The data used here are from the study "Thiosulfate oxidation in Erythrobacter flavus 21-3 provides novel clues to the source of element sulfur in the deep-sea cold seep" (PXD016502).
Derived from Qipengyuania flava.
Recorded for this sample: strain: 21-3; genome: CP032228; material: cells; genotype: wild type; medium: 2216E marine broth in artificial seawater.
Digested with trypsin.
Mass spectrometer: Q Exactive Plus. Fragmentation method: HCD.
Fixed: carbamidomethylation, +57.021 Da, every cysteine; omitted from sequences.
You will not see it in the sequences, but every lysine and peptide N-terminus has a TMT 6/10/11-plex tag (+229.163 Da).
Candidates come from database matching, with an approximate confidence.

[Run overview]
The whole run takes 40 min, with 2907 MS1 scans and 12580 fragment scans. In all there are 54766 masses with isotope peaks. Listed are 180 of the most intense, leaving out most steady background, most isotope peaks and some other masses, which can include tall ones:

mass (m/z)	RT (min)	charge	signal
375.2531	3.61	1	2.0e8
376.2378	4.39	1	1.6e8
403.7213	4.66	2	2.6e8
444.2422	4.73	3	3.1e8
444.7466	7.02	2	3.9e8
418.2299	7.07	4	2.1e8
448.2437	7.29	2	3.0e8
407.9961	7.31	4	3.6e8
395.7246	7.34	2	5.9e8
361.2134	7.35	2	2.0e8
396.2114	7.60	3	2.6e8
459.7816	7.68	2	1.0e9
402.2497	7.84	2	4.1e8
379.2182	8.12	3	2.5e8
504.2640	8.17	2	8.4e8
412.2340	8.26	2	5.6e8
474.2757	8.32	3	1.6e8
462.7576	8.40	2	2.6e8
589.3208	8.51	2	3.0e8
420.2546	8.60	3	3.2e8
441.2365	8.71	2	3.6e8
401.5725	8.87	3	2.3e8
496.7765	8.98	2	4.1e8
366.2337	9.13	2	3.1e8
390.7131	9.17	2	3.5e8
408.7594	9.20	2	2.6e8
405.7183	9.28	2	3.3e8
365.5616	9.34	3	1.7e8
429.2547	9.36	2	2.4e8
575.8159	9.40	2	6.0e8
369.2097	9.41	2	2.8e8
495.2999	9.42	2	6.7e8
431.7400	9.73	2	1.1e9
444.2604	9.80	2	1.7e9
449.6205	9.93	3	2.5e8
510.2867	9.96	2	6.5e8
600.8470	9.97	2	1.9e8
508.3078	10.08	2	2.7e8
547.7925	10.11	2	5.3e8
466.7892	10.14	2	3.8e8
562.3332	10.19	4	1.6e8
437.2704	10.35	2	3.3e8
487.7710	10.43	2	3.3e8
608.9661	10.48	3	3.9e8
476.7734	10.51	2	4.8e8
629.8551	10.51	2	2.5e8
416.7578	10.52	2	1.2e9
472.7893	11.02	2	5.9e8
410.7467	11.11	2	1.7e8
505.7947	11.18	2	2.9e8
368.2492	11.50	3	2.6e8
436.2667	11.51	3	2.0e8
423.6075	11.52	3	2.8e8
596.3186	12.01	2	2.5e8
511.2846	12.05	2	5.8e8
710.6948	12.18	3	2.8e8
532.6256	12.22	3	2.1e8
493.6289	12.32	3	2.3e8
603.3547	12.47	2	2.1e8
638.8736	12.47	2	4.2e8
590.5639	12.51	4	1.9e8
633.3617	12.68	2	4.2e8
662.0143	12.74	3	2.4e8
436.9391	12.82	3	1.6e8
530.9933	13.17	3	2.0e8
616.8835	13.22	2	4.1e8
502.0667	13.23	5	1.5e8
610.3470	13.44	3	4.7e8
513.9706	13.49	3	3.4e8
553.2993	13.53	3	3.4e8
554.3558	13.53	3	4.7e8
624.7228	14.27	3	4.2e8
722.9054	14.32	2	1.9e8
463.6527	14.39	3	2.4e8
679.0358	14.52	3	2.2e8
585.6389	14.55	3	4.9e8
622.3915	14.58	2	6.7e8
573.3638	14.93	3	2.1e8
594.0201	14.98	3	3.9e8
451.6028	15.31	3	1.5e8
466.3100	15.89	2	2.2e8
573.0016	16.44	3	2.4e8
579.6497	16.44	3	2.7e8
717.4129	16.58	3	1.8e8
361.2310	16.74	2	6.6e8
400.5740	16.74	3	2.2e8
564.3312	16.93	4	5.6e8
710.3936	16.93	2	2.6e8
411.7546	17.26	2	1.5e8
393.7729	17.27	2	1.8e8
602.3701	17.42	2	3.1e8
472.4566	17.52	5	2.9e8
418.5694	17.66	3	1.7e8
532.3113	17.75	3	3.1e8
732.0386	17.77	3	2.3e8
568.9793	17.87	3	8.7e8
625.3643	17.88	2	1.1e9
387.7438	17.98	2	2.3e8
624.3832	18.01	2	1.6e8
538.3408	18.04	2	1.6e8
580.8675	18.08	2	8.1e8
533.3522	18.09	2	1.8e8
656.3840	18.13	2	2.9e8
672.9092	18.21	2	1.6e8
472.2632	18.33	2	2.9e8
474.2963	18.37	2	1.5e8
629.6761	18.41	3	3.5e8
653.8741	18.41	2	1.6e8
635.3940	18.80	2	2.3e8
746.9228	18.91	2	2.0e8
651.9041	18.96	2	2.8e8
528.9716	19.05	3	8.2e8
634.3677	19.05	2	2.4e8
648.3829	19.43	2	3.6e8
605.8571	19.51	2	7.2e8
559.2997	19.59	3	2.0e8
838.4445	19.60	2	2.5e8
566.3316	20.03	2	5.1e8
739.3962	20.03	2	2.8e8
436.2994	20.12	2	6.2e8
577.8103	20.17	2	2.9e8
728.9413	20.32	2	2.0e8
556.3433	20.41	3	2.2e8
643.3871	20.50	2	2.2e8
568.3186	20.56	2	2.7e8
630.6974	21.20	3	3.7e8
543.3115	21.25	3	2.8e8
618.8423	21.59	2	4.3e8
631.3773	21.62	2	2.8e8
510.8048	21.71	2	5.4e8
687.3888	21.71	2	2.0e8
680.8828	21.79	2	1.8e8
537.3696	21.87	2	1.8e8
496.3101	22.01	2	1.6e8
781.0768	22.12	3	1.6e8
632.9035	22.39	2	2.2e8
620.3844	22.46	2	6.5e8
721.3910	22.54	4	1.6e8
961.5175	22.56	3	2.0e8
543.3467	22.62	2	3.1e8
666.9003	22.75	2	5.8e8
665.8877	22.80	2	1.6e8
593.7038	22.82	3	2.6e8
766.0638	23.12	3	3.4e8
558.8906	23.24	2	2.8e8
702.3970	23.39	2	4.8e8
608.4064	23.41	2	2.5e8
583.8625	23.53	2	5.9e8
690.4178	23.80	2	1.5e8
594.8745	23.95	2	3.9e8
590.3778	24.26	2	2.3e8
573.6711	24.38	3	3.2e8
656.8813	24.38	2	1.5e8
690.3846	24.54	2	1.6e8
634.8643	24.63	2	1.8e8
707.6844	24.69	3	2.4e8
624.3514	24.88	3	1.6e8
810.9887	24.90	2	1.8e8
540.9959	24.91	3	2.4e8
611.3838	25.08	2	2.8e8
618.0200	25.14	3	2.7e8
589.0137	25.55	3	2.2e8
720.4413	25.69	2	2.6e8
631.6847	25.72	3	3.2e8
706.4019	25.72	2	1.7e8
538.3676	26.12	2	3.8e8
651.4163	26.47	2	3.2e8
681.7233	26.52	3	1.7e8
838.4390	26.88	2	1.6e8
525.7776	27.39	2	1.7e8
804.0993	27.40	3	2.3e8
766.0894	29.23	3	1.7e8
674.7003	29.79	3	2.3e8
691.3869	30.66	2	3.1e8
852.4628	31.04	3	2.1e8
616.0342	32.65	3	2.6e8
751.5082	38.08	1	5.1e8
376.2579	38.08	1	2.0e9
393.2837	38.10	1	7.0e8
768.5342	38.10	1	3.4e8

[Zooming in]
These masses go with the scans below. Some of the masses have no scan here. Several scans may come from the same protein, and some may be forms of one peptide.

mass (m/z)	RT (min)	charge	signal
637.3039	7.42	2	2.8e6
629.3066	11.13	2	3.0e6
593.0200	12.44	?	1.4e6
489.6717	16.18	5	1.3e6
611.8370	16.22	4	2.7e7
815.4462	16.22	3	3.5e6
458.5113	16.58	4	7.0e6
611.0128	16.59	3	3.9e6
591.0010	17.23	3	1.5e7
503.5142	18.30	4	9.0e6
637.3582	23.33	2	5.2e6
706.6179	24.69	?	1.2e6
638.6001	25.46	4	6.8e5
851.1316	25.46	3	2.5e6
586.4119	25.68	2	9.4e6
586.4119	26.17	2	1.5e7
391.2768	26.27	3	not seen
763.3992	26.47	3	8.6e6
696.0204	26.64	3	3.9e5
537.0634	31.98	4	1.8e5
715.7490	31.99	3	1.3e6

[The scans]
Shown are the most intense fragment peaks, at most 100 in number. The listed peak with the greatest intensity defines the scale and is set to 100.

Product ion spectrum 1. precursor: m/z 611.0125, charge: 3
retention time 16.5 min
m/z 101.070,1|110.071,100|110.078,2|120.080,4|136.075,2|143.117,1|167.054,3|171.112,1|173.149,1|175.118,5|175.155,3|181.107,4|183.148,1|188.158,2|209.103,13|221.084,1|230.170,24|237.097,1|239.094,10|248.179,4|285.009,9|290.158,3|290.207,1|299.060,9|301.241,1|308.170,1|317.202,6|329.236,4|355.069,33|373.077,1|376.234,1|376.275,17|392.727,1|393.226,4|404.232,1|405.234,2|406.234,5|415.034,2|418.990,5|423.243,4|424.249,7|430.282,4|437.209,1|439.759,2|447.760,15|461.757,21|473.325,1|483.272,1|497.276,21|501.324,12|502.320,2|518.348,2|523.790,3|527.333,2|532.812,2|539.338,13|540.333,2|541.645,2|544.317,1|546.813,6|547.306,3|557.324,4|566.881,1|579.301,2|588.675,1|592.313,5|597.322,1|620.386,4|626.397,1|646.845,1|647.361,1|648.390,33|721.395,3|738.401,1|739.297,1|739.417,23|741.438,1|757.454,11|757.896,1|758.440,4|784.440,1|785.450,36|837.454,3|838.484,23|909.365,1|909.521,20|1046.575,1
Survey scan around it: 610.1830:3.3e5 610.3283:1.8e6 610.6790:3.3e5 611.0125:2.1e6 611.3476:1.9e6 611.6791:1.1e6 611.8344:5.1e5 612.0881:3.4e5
Ions assigned:
376.275 y1 +K
539.338 y2 +Y
739.417 y4 +EA
838.484 y5 +V
909.521 y6 +A
1046.575 y7 +H
523.790 y7^2
592.313 y8^2 +H
329.236 b1 +V
430.282 b2 +T
501.324 b3 +A
648.390 b4 +F
785.450 b5 +H
393.226 b5^2
461.757 b6^2 +H
497.276 b7^2 +A
546.813 b8^2 +V
646.845 b10^2 +EA
721.395 y4-18
301.241 a1
473.325 a3
757.454 a5
143.117 AV-28 internal
171.112 AV internal
181.107 HA-28 internal
209.103 HA internal
308.170 HAV internal
110.071 imm(H)
120.080 imm(F)
136.075 imm(Y)
230.170 tag ion
Proposed peptides:
  VTAFHHAVEAYK | very high, 99%
From: Amidohydrolase (D0Y83_03770, A0A5P6NFI1, Qipengyuania flava)

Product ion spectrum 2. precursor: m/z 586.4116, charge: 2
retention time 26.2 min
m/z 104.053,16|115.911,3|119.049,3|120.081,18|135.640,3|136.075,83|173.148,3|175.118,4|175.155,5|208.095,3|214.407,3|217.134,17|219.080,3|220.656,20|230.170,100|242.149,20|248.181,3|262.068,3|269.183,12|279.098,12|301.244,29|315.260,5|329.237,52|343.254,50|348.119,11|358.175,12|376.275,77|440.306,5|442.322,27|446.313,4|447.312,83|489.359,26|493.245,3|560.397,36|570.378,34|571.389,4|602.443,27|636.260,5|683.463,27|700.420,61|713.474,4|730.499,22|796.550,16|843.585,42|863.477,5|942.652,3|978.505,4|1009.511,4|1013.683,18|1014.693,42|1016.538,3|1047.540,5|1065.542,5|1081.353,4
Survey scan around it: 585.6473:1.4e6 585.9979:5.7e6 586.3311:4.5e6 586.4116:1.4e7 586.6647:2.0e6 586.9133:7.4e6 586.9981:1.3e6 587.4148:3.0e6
Ions assigned:
376.275 y1 +K
489.359 y2 +I
602.443 y3 +L
570.378 b4
683.463 b5 +L
796.550 b6 +I
230.170 tag ion
Proposed peptides:
  GIVALIK | moderate, 65%
From: Beta-lactamase-related domain-containing protein (D0Y83_04010, A0A5P6N9B8, Qipengyuania flava), if the peptide is right
Apparently also in the isolation window: IPPYYDSMIAK, charge 3, m/z 586.00; its peaks: b2 440.306, y2 447.312, y3 560.397, b4 700.420, b6 978.505, b7 1065.542

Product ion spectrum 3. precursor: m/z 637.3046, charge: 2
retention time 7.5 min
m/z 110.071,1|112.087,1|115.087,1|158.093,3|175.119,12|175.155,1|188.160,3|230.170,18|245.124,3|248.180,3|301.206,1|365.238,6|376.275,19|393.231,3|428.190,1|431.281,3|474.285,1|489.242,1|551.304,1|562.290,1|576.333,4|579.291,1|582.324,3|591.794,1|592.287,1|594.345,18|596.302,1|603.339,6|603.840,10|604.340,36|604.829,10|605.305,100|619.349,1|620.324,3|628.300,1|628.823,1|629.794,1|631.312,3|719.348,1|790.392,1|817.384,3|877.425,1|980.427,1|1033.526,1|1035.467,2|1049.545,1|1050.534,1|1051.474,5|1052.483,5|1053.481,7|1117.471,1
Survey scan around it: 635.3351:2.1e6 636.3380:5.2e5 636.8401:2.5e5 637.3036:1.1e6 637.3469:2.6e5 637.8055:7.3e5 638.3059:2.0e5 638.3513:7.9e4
Ions assigned:
175.119 y1 +R
393.231 b1 +Y
579.291 b3 +GE
158.093 y1-17
245.124 y2-17
631.312 y7-64
817.384 y9-64
790.392 b6-64
877.425 b7-64
365.238 a1
551.304 a3
605.305 precursor-64^2
628.300 precursor-18^2
112.087 imm(R-17)
230.170 tag ion
Proposed peptides:
  YGEGM[+15.9949]ASASR | high, 90%
From: Peptidase M48 (D0Y83_03320, A0A5P6N8Q3, Qipengyuania flava)

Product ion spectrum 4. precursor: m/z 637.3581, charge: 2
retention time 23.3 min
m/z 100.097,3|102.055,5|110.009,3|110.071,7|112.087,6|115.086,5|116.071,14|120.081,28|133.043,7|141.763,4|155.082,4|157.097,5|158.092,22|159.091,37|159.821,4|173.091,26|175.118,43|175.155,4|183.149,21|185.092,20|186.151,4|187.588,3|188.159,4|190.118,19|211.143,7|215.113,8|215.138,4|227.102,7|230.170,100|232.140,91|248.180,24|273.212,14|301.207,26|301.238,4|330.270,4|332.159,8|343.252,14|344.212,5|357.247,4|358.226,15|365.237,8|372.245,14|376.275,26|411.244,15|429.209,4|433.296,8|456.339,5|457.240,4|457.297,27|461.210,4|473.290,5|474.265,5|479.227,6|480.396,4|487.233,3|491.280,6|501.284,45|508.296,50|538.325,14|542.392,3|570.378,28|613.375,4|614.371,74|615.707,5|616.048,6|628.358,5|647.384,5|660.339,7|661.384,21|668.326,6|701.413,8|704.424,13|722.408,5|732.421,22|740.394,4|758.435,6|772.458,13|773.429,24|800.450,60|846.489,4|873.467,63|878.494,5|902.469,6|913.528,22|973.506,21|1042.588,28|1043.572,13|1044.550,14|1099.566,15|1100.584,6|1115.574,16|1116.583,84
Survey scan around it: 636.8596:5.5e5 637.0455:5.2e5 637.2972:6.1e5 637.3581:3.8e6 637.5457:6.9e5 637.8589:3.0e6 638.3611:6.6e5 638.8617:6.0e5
Ions assigned:
175.118 y1 +R
232.140 y2 +G
474.265 y4 +IE
660.339 y5 +W
773.429 y6 +L
902.469 y7 +E
973.506 y8 +A
301.207 b1 +A
372.245 b2 +A
501.284 b3 +E
614.371 b4 +L
800.450 b5 +W
913.528 b6 +I
1042.588 b7 +E
158.092 y1-17
215.113 y2-17
457.240 y4-17
273.212 a1
473.290 a3
772.458 a5
628.358 precursor-18^2
429.209 ELW internal
102.055 imm(E)
112.087 imm(R-17)
159.091 imm(W)
230.170 tag ion
Proposed peptides:
  AAELWIEGR | very high, 99%
From: Beta-lactamase-related domain-containing protein (D0Y83_04010, A0A5P6N9B8, Qipengyuania flava)

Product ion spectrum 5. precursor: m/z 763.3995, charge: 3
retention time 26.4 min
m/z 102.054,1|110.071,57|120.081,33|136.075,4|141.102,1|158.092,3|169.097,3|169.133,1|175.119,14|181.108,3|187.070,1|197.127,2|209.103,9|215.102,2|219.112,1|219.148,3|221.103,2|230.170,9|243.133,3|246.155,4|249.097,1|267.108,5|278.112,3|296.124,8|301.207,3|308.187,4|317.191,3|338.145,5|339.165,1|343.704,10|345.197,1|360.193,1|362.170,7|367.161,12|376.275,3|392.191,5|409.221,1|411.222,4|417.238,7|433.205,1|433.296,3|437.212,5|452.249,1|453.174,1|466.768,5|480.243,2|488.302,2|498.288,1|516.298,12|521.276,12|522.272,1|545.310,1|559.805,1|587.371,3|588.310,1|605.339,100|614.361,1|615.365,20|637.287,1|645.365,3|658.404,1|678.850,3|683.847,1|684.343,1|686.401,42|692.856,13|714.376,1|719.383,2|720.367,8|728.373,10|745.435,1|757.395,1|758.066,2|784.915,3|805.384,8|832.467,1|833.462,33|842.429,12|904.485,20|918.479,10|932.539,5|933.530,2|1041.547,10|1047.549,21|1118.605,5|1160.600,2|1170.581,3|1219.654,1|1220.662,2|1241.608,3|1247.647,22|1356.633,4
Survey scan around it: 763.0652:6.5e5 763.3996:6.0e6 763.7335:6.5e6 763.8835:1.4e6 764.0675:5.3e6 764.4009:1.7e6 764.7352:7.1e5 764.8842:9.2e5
Ions assigned:
175.119 y1 +R
246.155 y2 +A
409.221 y3 +Y
605.339 y5 +PV
720.367 y6 +D
904.485 y8 +AL
1041.547 y9 +H
521.276 y9^2
1170.581 y10 +E
301.207 b1 +A
516.298 b4 +GGT
615.365 b5 +V
686.401 b6 +A
833.462 b7 +F
932.539 b8 +V
1118.605 b10 +DA
1247.647 b11 +E
692.856 b12^2 +H
728.373 b13^2 +A
784.915 b14^2 +L
842.429 b15^2 +D
158.092 y1-17
392.191 y3-17
588.310 y5-17
498.288 b4-18
683.847 b12-18^2
488.302 a4
587.371 a5
658.404 a6
1219.654 a11
757.395 precursor-18^3
169.133 PV-28 internal
181.108 HA-28 internal
187.070 DA internal
197.127 PV internal
209.103 HA internal
215.102 VD internal
219.112 AF internal
249.097 EH-18 internal
267.108 EH internal
338.145 AEH internal
360.193 PVY internal
362.170 FVD internal
433.205 AFVD internal
437.212 HALD internal
453.174 DAEH internal
102.054 imm(E)
110.071 imm(H)
120.081 imm(F)
136.075 imm(Y)
230.170 tag ion
684.343 b12-18^2 13C
Proposed peptides:
  AGGTVAFVDAEHALDPVYAR | very high, 99%
From: Protein RecA (recA, A0A222EV58, Qipengyuania flava)

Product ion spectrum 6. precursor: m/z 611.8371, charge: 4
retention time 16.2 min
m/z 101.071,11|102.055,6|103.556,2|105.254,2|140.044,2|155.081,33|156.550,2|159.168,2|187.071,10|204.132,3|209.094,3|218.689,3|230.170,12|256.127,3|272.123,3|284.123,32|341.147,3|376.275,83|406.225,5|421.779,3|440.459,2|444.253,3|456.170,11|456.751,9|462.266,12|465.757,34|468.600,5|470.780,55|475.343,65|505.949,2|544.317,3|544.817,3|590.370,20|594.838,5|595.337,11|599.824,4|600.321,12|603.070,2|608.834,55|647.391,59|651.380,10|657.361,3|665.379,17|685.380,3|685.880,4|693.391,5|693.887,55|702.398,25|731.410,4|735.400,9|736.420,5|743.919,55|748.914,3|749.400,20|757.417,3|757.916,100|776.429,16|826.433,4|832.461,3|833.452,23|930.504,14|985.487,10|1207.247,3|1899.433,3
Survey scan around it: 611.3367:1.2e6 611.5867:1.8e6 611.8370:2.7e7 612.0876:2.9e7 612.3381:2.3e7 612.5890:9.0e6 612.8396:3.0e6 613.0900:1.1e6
Ions assigned:
376.275 y1 +K
475.343 y2 +V
590.370 y3 +D
647.391 y4 +G
776.429 y5 +E
833.452 y6 +G
930.504 y7 +P
465.757 y7^2
470.780 b6^2
544.317 b7^2 +F
608.834 b8^2 +E
406.225 b8^3
665.379 b9^2 +L
693.887 b10^2 +G
757.916 b11^2 +Q
456.751 y7-18^2
462.266 b6-17^2
599.824 b8-18^2
600.321 b8-17^2
685.380 b10-17^2
748.914 b11-18^2
749.400 b11-17^2
826.433 b13-17^2
155.081 PG internal
187.071 GE internal
272.123 GDV internal
284.123 PGE internal
341.147 PGEG internal
456.170 PGEGD internal
101.071 imm(Q)
102.055 imm(E)
230.170 tag ion
544.817 b7^2 13C
685.880 b10-17^2 13C
Proposed peptides:
  RRPVSDFELGQPGEGDVK | very high, 99%
From: Amidohydrolase (D0Y83_03770, A0A5P6NFI1, Qipengyuania flava)

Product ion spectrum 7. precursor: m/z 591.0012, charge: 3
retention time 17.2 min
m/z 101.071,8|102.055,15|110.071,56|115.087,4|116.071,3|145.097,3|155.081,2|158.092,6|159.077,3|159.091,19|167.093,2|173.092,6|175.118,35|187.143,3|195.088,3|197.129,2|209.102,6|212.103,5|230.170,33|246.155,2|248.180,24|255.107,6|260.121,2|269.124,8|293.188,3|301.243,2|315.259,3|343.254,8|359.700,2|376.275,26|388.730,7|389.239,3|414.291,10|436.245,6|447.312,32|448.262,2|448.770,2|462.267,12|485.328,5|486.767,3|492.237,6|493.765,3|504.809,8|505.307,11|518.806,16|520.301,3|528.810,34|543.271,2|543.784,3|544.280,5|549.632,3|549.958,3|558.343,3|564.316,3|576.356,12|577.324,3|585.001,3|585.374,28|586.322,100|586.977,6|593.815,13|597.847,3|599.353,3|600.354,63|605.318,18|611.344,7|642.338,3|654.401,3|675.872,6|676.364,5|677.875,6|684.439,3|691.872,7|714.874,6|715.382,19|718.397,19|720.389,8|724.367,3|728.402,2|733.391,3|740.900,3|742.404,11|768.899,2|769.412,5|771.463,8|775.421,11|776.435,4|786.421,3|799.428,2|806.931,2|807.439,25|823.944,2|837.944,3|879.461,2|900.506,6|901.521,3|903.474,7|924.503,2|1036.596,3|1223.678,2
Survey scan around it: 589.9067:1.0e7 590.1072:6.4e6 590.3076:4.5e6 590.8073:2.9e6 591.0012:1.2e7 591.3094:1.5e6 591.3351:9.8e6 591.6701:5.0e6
Ions assigned:
175.118 y1 +R
585.374 y5
293.188 y5^2
684.439 y6 +V
771.463 y7 +S
900.506 y8 +E
528.810 y9^2 +R
586.322 y10^2 +D
714.874 y13^2 +AAD
343.254 b1 +L
414.291 b2 +A
485.328 b3 +A
600.354 b4 +D
715.382 b5 +D
436.245 b6^2 +R
544.280 b8^2 +ES
593.815 b9^2 +V
642.338 b10^2 +P
691.872 b11^2 +V
742.404 b12^2 +T
158.092 y1-17
520.301 y9-17^2
577.324 y10-18^2
733.391 b12-18^2
315.259 a1
585.001 precursor-18^3
197.129 VP internal
102.055 imm(E)
230.170 tag ion
Proposed peptides:
  LAADDRESVPVTLR | very high, 99%
From: Beta-lactamase-related domain-containing protein (D0Y83_04010, A0A5P6N9B8, Qipengyuania flava)

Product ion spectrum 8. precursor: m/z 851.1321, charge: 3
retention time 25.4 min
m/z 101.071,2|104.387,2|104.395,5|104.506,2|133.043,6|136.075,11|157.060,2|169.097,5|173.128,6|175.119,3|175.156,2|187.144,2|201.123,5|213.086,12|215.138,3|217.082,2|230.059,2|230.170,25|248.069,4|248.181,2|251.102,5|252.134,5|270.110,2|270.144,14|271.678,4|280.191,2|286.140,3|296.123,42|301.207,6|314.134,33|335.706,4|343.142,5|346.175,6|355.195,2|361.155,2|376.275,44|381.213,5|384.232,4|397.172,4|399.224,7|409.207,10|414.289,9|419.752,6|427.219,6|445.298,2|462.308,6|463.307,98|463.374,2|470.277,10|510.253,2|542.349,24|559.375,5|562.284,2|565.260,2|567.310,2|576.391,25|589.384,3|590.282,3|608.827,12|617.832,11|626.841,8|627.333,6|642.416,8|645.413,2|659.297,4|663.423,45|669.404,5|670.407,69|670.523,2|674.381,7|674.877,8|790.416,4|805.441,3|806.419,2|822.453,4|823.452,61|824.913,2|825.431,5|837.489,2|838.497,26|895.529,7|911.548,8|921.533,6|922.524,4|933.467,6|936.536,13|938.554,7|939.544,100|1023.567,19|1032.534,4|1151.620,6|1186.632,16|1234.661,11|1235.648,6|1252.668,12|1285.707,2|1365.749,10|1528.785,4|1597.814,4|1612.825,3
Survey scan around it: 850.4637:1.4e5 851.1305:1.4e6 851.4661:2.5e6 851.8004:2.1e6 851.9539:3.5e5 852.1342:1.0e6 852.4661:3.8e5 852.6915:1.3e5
Ions assigned:
376.275 y1 +K
463.307 y2 +S
576.391 y3 +I
663.423 y4 +S
823.452 y5 +C
936.536 y6 +I
1023.567 y7 +S
1186.632 y8 +Y
301.207 b1 +A
414.289 b2 +L
542.349 b3 +Q
670.407 b4 +Q
838.497 b6 +PA
939.544 b7 +T
1151.620 b9 +PD
1252.668 b10 +T
1365.749 b11 +I
445.298 y2-18
645.413 y4-18
805.441 y5-18
806.419 y5-17
921.533 b7-18
922.524 b7-17
1234.661 b10-18
1235.648 b10-17
642.416 a4
911.548 a7
169.097 PA internal
173.128 SI-28 internal
187.144 TI-28 internal
201.123 SI internal
213.086 PD internal
215.138 TI internal
217.082 DT internal
230.059 CS-18 internal
248.069 CS internal
251.102 YS internal
252.134 PAT-18 internal
270.144 PAT internal
296.123 TPD-18 internal
314.134 TPD internal
343.142 SIC-18 internal
361.155 SIC internal
427.219 PDTI internal
590.282 PDTIY internal
101.071 imm(Q)
133.043 imm(C(cam))
136.075 imm(Y)
230.170 tag ion
Proposed peptides:
  ALQQPATPDTIYSICSISK | very high, 99%
From: Beta-lactamase-related domain-containing protein (D0Y83_04010, A0A5P6N9B8, Qipengyuania flava)

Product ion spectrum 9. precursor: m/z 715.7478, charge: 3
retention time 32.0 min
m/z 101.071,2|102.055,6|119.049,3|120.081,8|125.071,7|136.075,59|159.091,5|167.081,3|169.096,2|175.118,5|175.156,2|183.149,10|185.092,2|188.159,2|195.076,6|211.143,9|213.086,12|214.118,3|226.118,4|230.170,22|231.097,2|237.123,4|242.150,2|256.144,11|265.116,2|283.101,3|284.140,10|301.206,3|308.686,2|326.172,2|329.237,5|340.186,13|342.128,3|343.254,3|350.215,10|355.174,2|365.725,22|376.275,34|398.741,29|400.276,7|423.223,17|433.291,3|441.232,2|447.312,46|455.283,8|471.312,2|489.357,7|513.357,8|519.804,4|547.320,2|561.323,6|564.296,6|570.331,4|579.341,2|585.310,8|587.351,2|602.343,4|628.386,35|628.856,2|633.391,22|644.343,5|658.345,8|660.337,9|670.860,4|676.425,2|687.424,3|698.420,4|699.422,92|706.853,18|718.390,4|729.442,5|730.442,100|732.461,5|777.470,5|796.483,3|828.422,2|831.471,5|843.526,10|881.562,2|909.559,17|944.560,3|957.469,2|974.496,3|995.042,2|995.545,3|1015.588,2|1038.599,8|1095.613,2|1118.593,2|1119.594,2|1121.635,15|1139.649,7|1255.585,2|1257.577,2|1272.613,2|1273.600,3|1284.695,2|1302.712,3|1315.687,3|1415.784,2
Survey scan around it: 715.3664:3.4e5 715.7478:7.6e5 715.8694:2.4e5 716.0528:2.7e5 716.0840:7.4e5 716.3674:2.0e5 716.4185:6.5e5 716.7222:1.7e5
Ions assigned:
376.275 y1 +K
447.312 y2 +A
633.391 y3 +W
730.442 y4 +P
365.725 y4^2
843.526 y5 +L
329.237 b1 +V
400.276 b2 +A
513.357 b3 +L
628.386 b4 +D
699.422 b5 +A
909.559 b7 +PI
1038.599 b8 +E
1139.649 b9 +T
1302.712 b10 +Y
1415.784 b11 +L
308.686 y3-17^2
1121.635 b9-18
1284.695 b10-18
881.562 a7
169.096 AP internal
183.149 PI-28 internal
211.143 PI internal
213.086 ET-18 internal
231.097 ET internal
237.123 TY-28 internal
256.144 PW-28 internal
265.116 TY internal
284.140 PW internal
340.186 PIE internal
355.174 PWA internal
441.232 PIET internal
102.055 imm(E)
136.075 imm(Y)
159.091 imm(W)
230.170 tag ion
Proposed peptides:
  VALDAPIETYLPWAK | very high, 99%
From: Beta-lactamase-related domain-containing protein (D0Y83_04010, A0A5P6N9B8, Qipengyuania flava)

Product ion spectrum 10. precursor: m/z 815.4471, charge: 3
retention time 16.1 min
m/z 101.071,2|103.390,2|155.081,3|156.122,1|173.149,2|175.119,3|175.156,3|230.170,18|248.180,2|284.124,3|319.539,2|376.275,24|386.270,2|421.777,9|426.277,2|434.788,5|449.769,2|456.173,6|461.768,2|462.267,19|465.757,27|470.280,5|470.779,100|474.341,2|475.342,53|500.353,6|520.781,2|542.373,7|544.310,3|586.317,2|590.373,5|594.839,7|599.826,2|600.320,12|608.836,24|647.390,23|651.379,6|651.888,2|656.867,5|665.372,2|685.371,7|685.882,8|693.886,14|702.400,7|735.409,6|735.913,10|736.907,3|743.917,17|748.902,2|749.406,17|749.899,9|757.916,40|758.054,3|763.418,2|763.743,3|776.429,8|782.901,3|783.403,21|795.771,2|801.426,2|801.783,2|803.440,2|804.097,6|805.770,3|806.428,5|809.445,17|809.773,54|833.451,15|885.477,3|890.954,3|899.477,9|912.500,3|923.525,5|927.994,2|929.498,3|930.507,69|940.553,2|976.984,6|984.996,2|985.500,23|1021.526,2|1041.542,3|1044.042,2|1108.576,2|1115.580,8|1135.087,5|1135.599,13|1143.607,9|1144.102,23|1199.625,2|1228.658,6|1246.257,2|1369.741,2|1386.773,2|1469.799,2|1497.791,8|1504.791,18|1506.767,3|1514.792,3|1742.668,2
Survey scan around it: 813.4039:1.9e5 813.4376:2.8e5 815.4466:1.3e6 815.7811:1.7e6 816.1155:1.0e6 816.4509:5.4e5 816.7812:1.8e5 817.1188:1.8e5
The same neutral mass as scan 6, at another charge and at about the same time. The peaks in common include scan 6's y1, y2, y3, y4, y5, y6, y7 and y7^2.
Ions assigned:
376.275 y1 +K
475.342 y2 +V
590.373 y3 +D
647.390 y4 +G
776.429 y5 +E
833.451 y6 +G
930.507 y7 +P
465.757 y7^2
1115.580 y9 +GQ
1228.658 y10 +L
1504.791 y12 +FE
386.270 b1 +R
542.373 b2 +R
940.553 b6
470.779 b6^2
544.310 b7^2 +F
608.836 b8^2 +E
665.372 b9^2 +L
1386.773 b10 +G
693.886 b10^2
757.916 b11^2 +Q
806.428 b12^2 +P
899.477 b14^2 +GE
927.994 b15^2 +G
985.500 b16^2 +D
912.500 y7-18
1041.542 y8-17
520.781 y8-18^2
1021.526 y17-17^2
923.525 b6-17
461.768 b6-18^2
462.267 b6-17^2
1199.625 b8-17
599.826 b8-18^2
600.320 b8-17^2
656.867 b9-17^2
1369.741 b10-17
685.371 b10-17^2
1497.791 b11-17
748.902 b11-18^2
749.406 b11-17^2
890.954 b14-17^2
976.984 b16-17^2
809.445 precursor-18^3
809.773 precursor-17^3
155.081 PG internal
284.124 PGE internal
456.173 PGEGD internal
101.071 imm(Q)
230.170 tag ion
Proposed peptides:
  RRPVSDFELGQPGEGDVK | very high, 99%
From: Amidohydrolase (D0Y83_03770, A0A5P6NFI1, Qipengyuania flava)

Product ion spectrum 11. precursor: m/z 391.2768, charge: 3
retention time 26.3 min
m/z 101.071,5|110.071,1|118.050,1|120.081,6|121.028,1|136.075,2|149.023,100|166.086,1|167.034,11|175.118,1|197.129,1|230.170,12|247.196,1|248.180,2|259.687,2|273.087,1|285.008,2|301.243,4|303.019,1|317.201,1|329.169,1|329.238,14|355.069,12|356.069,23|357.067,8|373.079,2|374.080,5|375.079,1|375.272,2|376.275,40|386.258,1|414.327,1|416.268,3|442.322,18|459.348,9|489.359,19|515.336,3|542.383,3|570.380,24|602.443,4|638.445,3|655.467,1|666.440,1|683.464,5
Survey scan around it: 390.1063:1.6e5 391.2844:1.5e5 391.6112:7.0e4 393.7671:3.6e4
Ions assigned:
376.275 y1 +K
489.359 y2 +I
602.443 y3 +L
570.380 b4
683.464 b5 +L
655.467 y4-18
542.383 a4
230.170 tag ion
Proposed peptides:
  GIVALIK | high, 90%
From: Beta-lactamase-related domain-containing protein (D0Y83_04010, A0A5P6N9B8, Qipengyuania flava)

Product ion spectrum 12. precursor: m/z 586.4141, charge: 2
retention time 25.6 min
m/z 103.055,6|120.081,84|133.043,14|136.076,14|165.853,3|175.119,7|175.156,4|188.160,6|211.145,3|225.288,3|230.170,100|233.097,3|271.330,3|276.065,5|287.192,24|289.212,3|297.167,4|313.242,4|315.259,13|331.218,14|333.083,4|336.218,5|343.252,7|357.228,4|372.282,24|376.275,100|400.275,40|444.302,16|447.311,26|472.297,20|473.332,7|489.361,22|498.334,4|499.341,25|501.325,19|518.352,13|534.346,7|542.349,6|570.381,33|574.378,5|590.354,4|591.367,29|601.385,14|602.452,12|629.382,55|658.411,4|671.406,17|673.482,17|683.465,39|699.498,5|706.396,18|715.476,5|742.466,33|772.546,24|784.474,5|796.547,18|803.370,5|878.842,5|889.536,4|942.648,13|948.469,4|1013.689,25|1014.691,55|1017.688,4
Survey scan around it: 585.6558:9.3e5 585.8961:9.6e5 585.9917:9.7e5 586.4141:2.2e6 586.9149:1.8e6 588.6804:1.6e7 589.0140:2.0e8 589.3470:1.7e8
The same neutral mass as scan 11, at another charge. Recurring here: that scan's b4, b5, y1, y2 and y3.
Ions assigned:
376.275 y1 +K
489.361 y2 +I
602.452 y3 +L
673.482 y4 +A
772.546 y5 +V
287.192 b1 +G
400.275 b2 +I
499.341 b3 +V
570.381 b4 +A
683.465 b5 +L
796.547 b6 +I
372.282 a2
230.170 tag ion
Proposed peptides:
  GIVALIK | very high, 99%
From: Beta-lactamase-related domain-containing protein (D0Y83_04010, A0A5P6N9B8, Qipengyuania flava)

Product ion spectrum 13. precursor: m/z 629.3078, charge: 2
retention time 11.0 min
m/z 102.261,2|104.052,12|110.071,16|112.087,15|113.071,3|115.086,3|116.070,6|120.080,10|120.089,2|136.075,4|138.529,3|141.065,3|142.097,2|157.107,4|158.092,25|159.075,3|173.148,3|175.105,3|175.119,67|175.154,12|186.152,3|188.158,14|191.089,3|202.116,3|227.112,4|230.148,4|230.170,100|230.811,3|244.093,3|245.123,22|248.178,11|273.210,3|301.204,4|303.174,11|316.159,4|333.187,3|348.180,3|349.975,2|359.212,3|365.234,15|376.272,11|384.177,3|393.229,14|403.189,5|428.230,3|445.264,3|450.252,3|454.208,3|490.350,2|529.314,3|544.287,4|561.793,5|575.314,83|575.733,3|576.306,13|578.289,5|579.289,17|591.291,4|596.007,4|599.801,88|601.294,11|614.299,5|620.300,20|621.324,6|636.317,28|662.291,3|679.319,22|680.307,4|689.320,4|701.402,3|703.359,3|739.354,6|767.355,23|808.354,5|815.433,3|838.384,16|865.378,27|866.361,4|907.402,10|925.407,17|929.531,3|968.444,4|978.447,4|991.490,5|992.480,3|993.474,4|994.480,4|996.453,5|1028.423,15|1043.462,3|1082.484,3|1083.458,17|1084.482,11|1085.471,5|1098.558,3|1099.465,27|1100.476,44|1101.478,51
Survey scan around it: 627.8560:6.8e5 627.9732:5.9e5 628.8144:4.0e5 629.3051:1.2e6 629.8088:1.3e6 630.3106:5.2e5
Compared with scan 3, the neutral mass is about 15.99 Da lighter. Recurring here: scan 3's b1, b3 and y1.
Ions assigned:
175.119 y1 +R
333.187 y3 +AS
679.319 y7
808.354 y8 +E
865.378 y9 +G
393.229 b1 +Y
450.252 b2 +G
579.289 b3 +E
636.317 b4 +G
767.355 b5 +M
838.384 b6 +A
925.407 b7 +S
996.453 b8 +A
157.107 y1-18
158.092 y1-17
245.123 y2-17
316.159 y3-17
403.189 y4-17
662.291 y7-17
907.402 b7-18
978.447 b8-18
365.234 a1
620.300 precursor-18^2
244.093 GEG internal
104.052 imm(M)
112.087 imm(R-17)
136.075 imm(Y)
230.170 tag ion
Proposed peptides:
  YGEGMASASR | very high, 99%
From: Peptidase M48 (D0Y83_03320, A0A5P6N8Q3, Qipengyuania flava)

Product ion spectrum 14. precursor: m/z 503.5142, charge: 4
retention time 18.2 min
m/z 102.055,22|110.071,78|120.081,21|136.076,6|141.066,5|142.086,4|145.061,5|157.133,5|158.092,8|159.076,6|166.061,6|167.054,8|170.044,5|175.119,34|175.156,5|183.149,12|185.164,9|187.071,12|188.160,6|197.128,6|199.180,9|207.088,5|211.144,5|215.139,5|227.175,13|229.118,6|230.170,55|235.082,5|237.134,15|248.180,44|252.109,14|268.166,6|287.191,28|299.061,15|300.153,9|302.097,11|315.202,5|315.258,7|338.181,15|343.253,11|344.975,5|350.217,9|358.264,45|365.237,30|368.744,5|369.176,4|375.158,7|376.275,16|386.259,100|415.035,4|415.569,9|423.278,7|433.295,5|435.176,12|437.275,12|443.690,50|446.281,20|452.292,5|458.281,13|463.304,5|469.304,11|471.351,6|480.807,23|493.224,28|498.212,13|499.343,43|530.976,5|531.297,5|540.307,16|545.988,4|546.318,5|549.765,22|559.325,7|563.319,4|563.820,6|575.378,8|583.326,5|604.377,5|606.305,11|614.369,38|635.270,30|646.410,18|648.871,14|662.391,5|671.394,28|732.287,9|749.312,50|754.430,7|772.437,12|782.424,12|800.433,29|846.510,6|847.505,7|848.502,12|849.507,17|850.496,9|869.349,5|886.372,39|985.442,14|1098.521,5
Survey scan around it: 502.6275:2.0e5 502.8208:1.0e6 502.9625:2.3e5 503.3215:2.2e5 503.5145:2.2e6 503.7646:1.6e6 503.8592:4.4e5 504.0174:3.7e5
Ions assigned:
175.119 y1 +R
338.181 y2 +Y
498.212 y3 +C
635.270 y4 +H
749.312 y5 +N
375.158 y5^2
886.372 y6 +H
443.690 y6^2
985.442 y7 +V
493.224 y7^2
1098.521 y8 +L
549.765 y8^2
606.305 y9^2 +I
287.191 b1 +G
386.259 b2 +V
499.343 b3 +L
614.369 b4 +D
671.394 b5 +G
800.433 b6 +E
158.092 y1-17
732.287 y5-17
869.349 y6-17
435.176 y6-17^2
782.424 b6-18
358.264 a2
471.351 a3
772.437 a6
159.076 GE-28 internal
187.071 GE internal
199.180 IL-28 internal
227.175 IL internal
229.118 LD internal
237.134 VH internal
252.109 HN internal
300.153 GEI internal
302.097 DGE internal
350.217 LVH internal
463.304 ILVH internal
102.055 imm(E)
110.071 imm(H)
136.076 imm(Y)
230.170 tag ion
Proposed peptides:
  GVLDGEILVHNHCYR | very high, 99%
From: Amidohydrolase (D0Y83_03770, A0A5P6NFI1, Qipengyuania flava)

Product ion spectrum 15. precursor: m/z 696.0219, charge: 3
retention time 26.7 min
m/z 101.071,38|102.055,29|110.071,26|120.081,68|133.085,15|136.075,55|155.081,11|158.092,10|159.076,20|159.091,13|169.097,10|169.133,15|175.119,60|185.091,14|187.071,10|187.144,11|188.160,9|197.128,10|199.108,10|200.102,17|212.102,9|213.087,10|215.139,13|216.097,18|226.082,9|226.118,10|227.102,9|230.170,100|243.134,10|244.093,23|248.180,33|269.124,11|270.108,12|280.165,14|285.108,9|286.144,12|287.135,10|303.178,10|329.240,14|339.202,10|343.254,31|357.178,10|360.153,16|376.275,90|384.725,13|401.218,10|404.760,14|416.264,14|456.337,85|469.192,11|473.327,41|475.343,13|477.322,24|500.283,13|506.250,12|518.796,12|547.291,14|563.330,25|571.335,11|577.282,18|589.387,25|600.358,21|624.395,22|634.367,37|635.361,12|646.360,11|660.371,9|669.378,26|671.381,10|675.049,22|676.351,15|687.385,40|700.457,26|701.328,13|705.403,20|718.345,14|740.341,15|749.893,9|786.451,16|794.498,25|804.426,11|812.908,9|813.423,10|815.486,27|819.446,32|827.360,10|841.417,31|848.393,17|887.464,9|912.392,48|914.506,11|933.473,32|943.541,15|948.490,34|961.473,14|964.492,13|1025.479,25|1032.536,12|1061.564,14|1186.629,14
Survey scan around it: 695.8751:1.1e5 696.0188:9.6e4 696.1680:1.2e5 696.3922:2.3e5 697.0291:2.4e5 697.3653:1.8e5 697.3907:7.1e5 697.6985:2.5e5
Ions assigned:
175.119 y1 +R
303.178 y2 +Q
416.264 y3 +L
563.330 y4 +F
634.367 y5 +A
705.403 y6 +A
819.446 y7 +N
948.490 y8 +E
1061.564 y9 +L
506.250 b2 +M[+15.9949]E
577.282 b3 +A
740.341 b4 +Y
912.392 b6 +DG
1025.479 b7 +I
158.092 y1-17
676.351 b4-64
848.393 b6-64
357.178 LEN internal
101.071 imm(Q)
102.055 imm(E)
120.081 imm(F)
136.075 imm(Y)
230.170 tag ion
Proposed peptides:
  M[+15.9949]EAYDGILENAAFLQR | very high, 99%
From: Amidohydrolase (D0Y83_03770, A0A5P6NFI1, Qipengyuania flava)

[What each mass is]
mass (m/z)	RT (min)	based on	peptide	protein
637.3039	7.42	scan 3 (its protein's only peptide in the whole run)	YGEGM[+15.9949]ASASR	Peptidase M48 (A0A5P6N8Q3) (rests on one peptide)
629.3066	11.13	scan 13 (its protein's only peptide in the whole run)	YGEGMASASR	Peptidase M48 (A0A5P6N8Q3) (rests on one peptide)
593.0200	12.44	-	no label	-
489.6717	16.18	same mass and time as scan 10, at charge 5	RRPVSDFELGQPGEGDVK	Amidohydrolase (A0A5P6NFI1)
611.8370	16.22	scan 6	RRPVSDFELGQPGEGDVK	Amidohydrolase (A0A5P6NFI1)
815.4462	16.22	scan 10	RRPVSDFELGQPGEGDVK	Amidohydrolase (A0A5P6NFI1)
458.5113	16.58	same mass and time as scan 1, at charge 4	VTAFHHAVEAYK	Amidohydrolase (A0A5P6NFI1)
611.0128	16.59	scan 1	VTAFHHAVEAYK	Amidohydrolase (A0A5P6NFI1)
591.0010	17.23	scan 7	LAADDRESVPVTLR	Beta-lactamase-related domain-containing protein (A0A5P6N9B8)
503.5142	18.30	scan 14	GVLDGEILVHNHCYR	Amidohydrolase (A0A5P6NFI1)
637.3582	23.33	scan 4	AAELWIEGR	Beta-lactamase-related domain-containing protein (A0A5P6N9B8)
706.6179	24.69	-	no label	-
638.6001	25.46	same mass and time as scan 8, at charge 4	ALQQPATPDTIYSICSISK	Beta-lactamase-related domain-containing protein (A0A5P6N9B8)
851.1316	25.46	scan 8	ALQQPATPDTIYSICSISK	Beta-lactamase-related domain-containing protein (A0A5P6N9B8)
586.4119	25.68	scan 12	GIVALIK	Beta-lactamase-related domain-containing protein (A0A5P6N9B8)
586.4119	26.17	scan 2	GIVALIK (uncertain)	Beta-lactamase-related domain-containing protein (A0A5P6N9B8), if the peptide is right
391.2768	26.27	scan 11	GIVALIK	Beta-lactamase-related domain-containing protein (A0A5P6N9B8)
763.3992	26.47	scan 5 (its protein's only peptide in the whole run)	AGGTVAFVDAEHALDPVYAR	recA (rests on one peptide)
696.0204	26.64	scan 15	M[+15.9949]EAYDGILENAAFLQR	Amidohydrolase (A0A5P6NFI1)
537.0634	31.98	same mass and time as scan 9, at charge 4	VALDAPIETYLPWAK	Beta-lactamase-related domain-containing protein (A0A5P6N9B8)
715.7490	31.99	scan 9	VALDAPIETYLPWAK	Beta-lactamase-related domain-containing protein (A0A5P6N9B8)

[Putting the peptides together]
- Scans 1, 6, 10, 14 and 15: 4 peptides of Amidohydrolase (D0Y83_03770, A0A5P6NFI1, Qipengyuania flava). These scans cover residues 260-274, 292-303, 326-341 and 443-460 of its 460 residues.
- Scans 4, 7, 8, 9, 11 and 12: 5 peptides of Beta-lactamase-related domain-containing protein (D0Y83_04010, A0A5P6N9B8, Qipengyuania flava). These scans cover residues 54-62, 93-111, 127-155 and 387-393 of its 498 residues. Scan 2 may belong here too.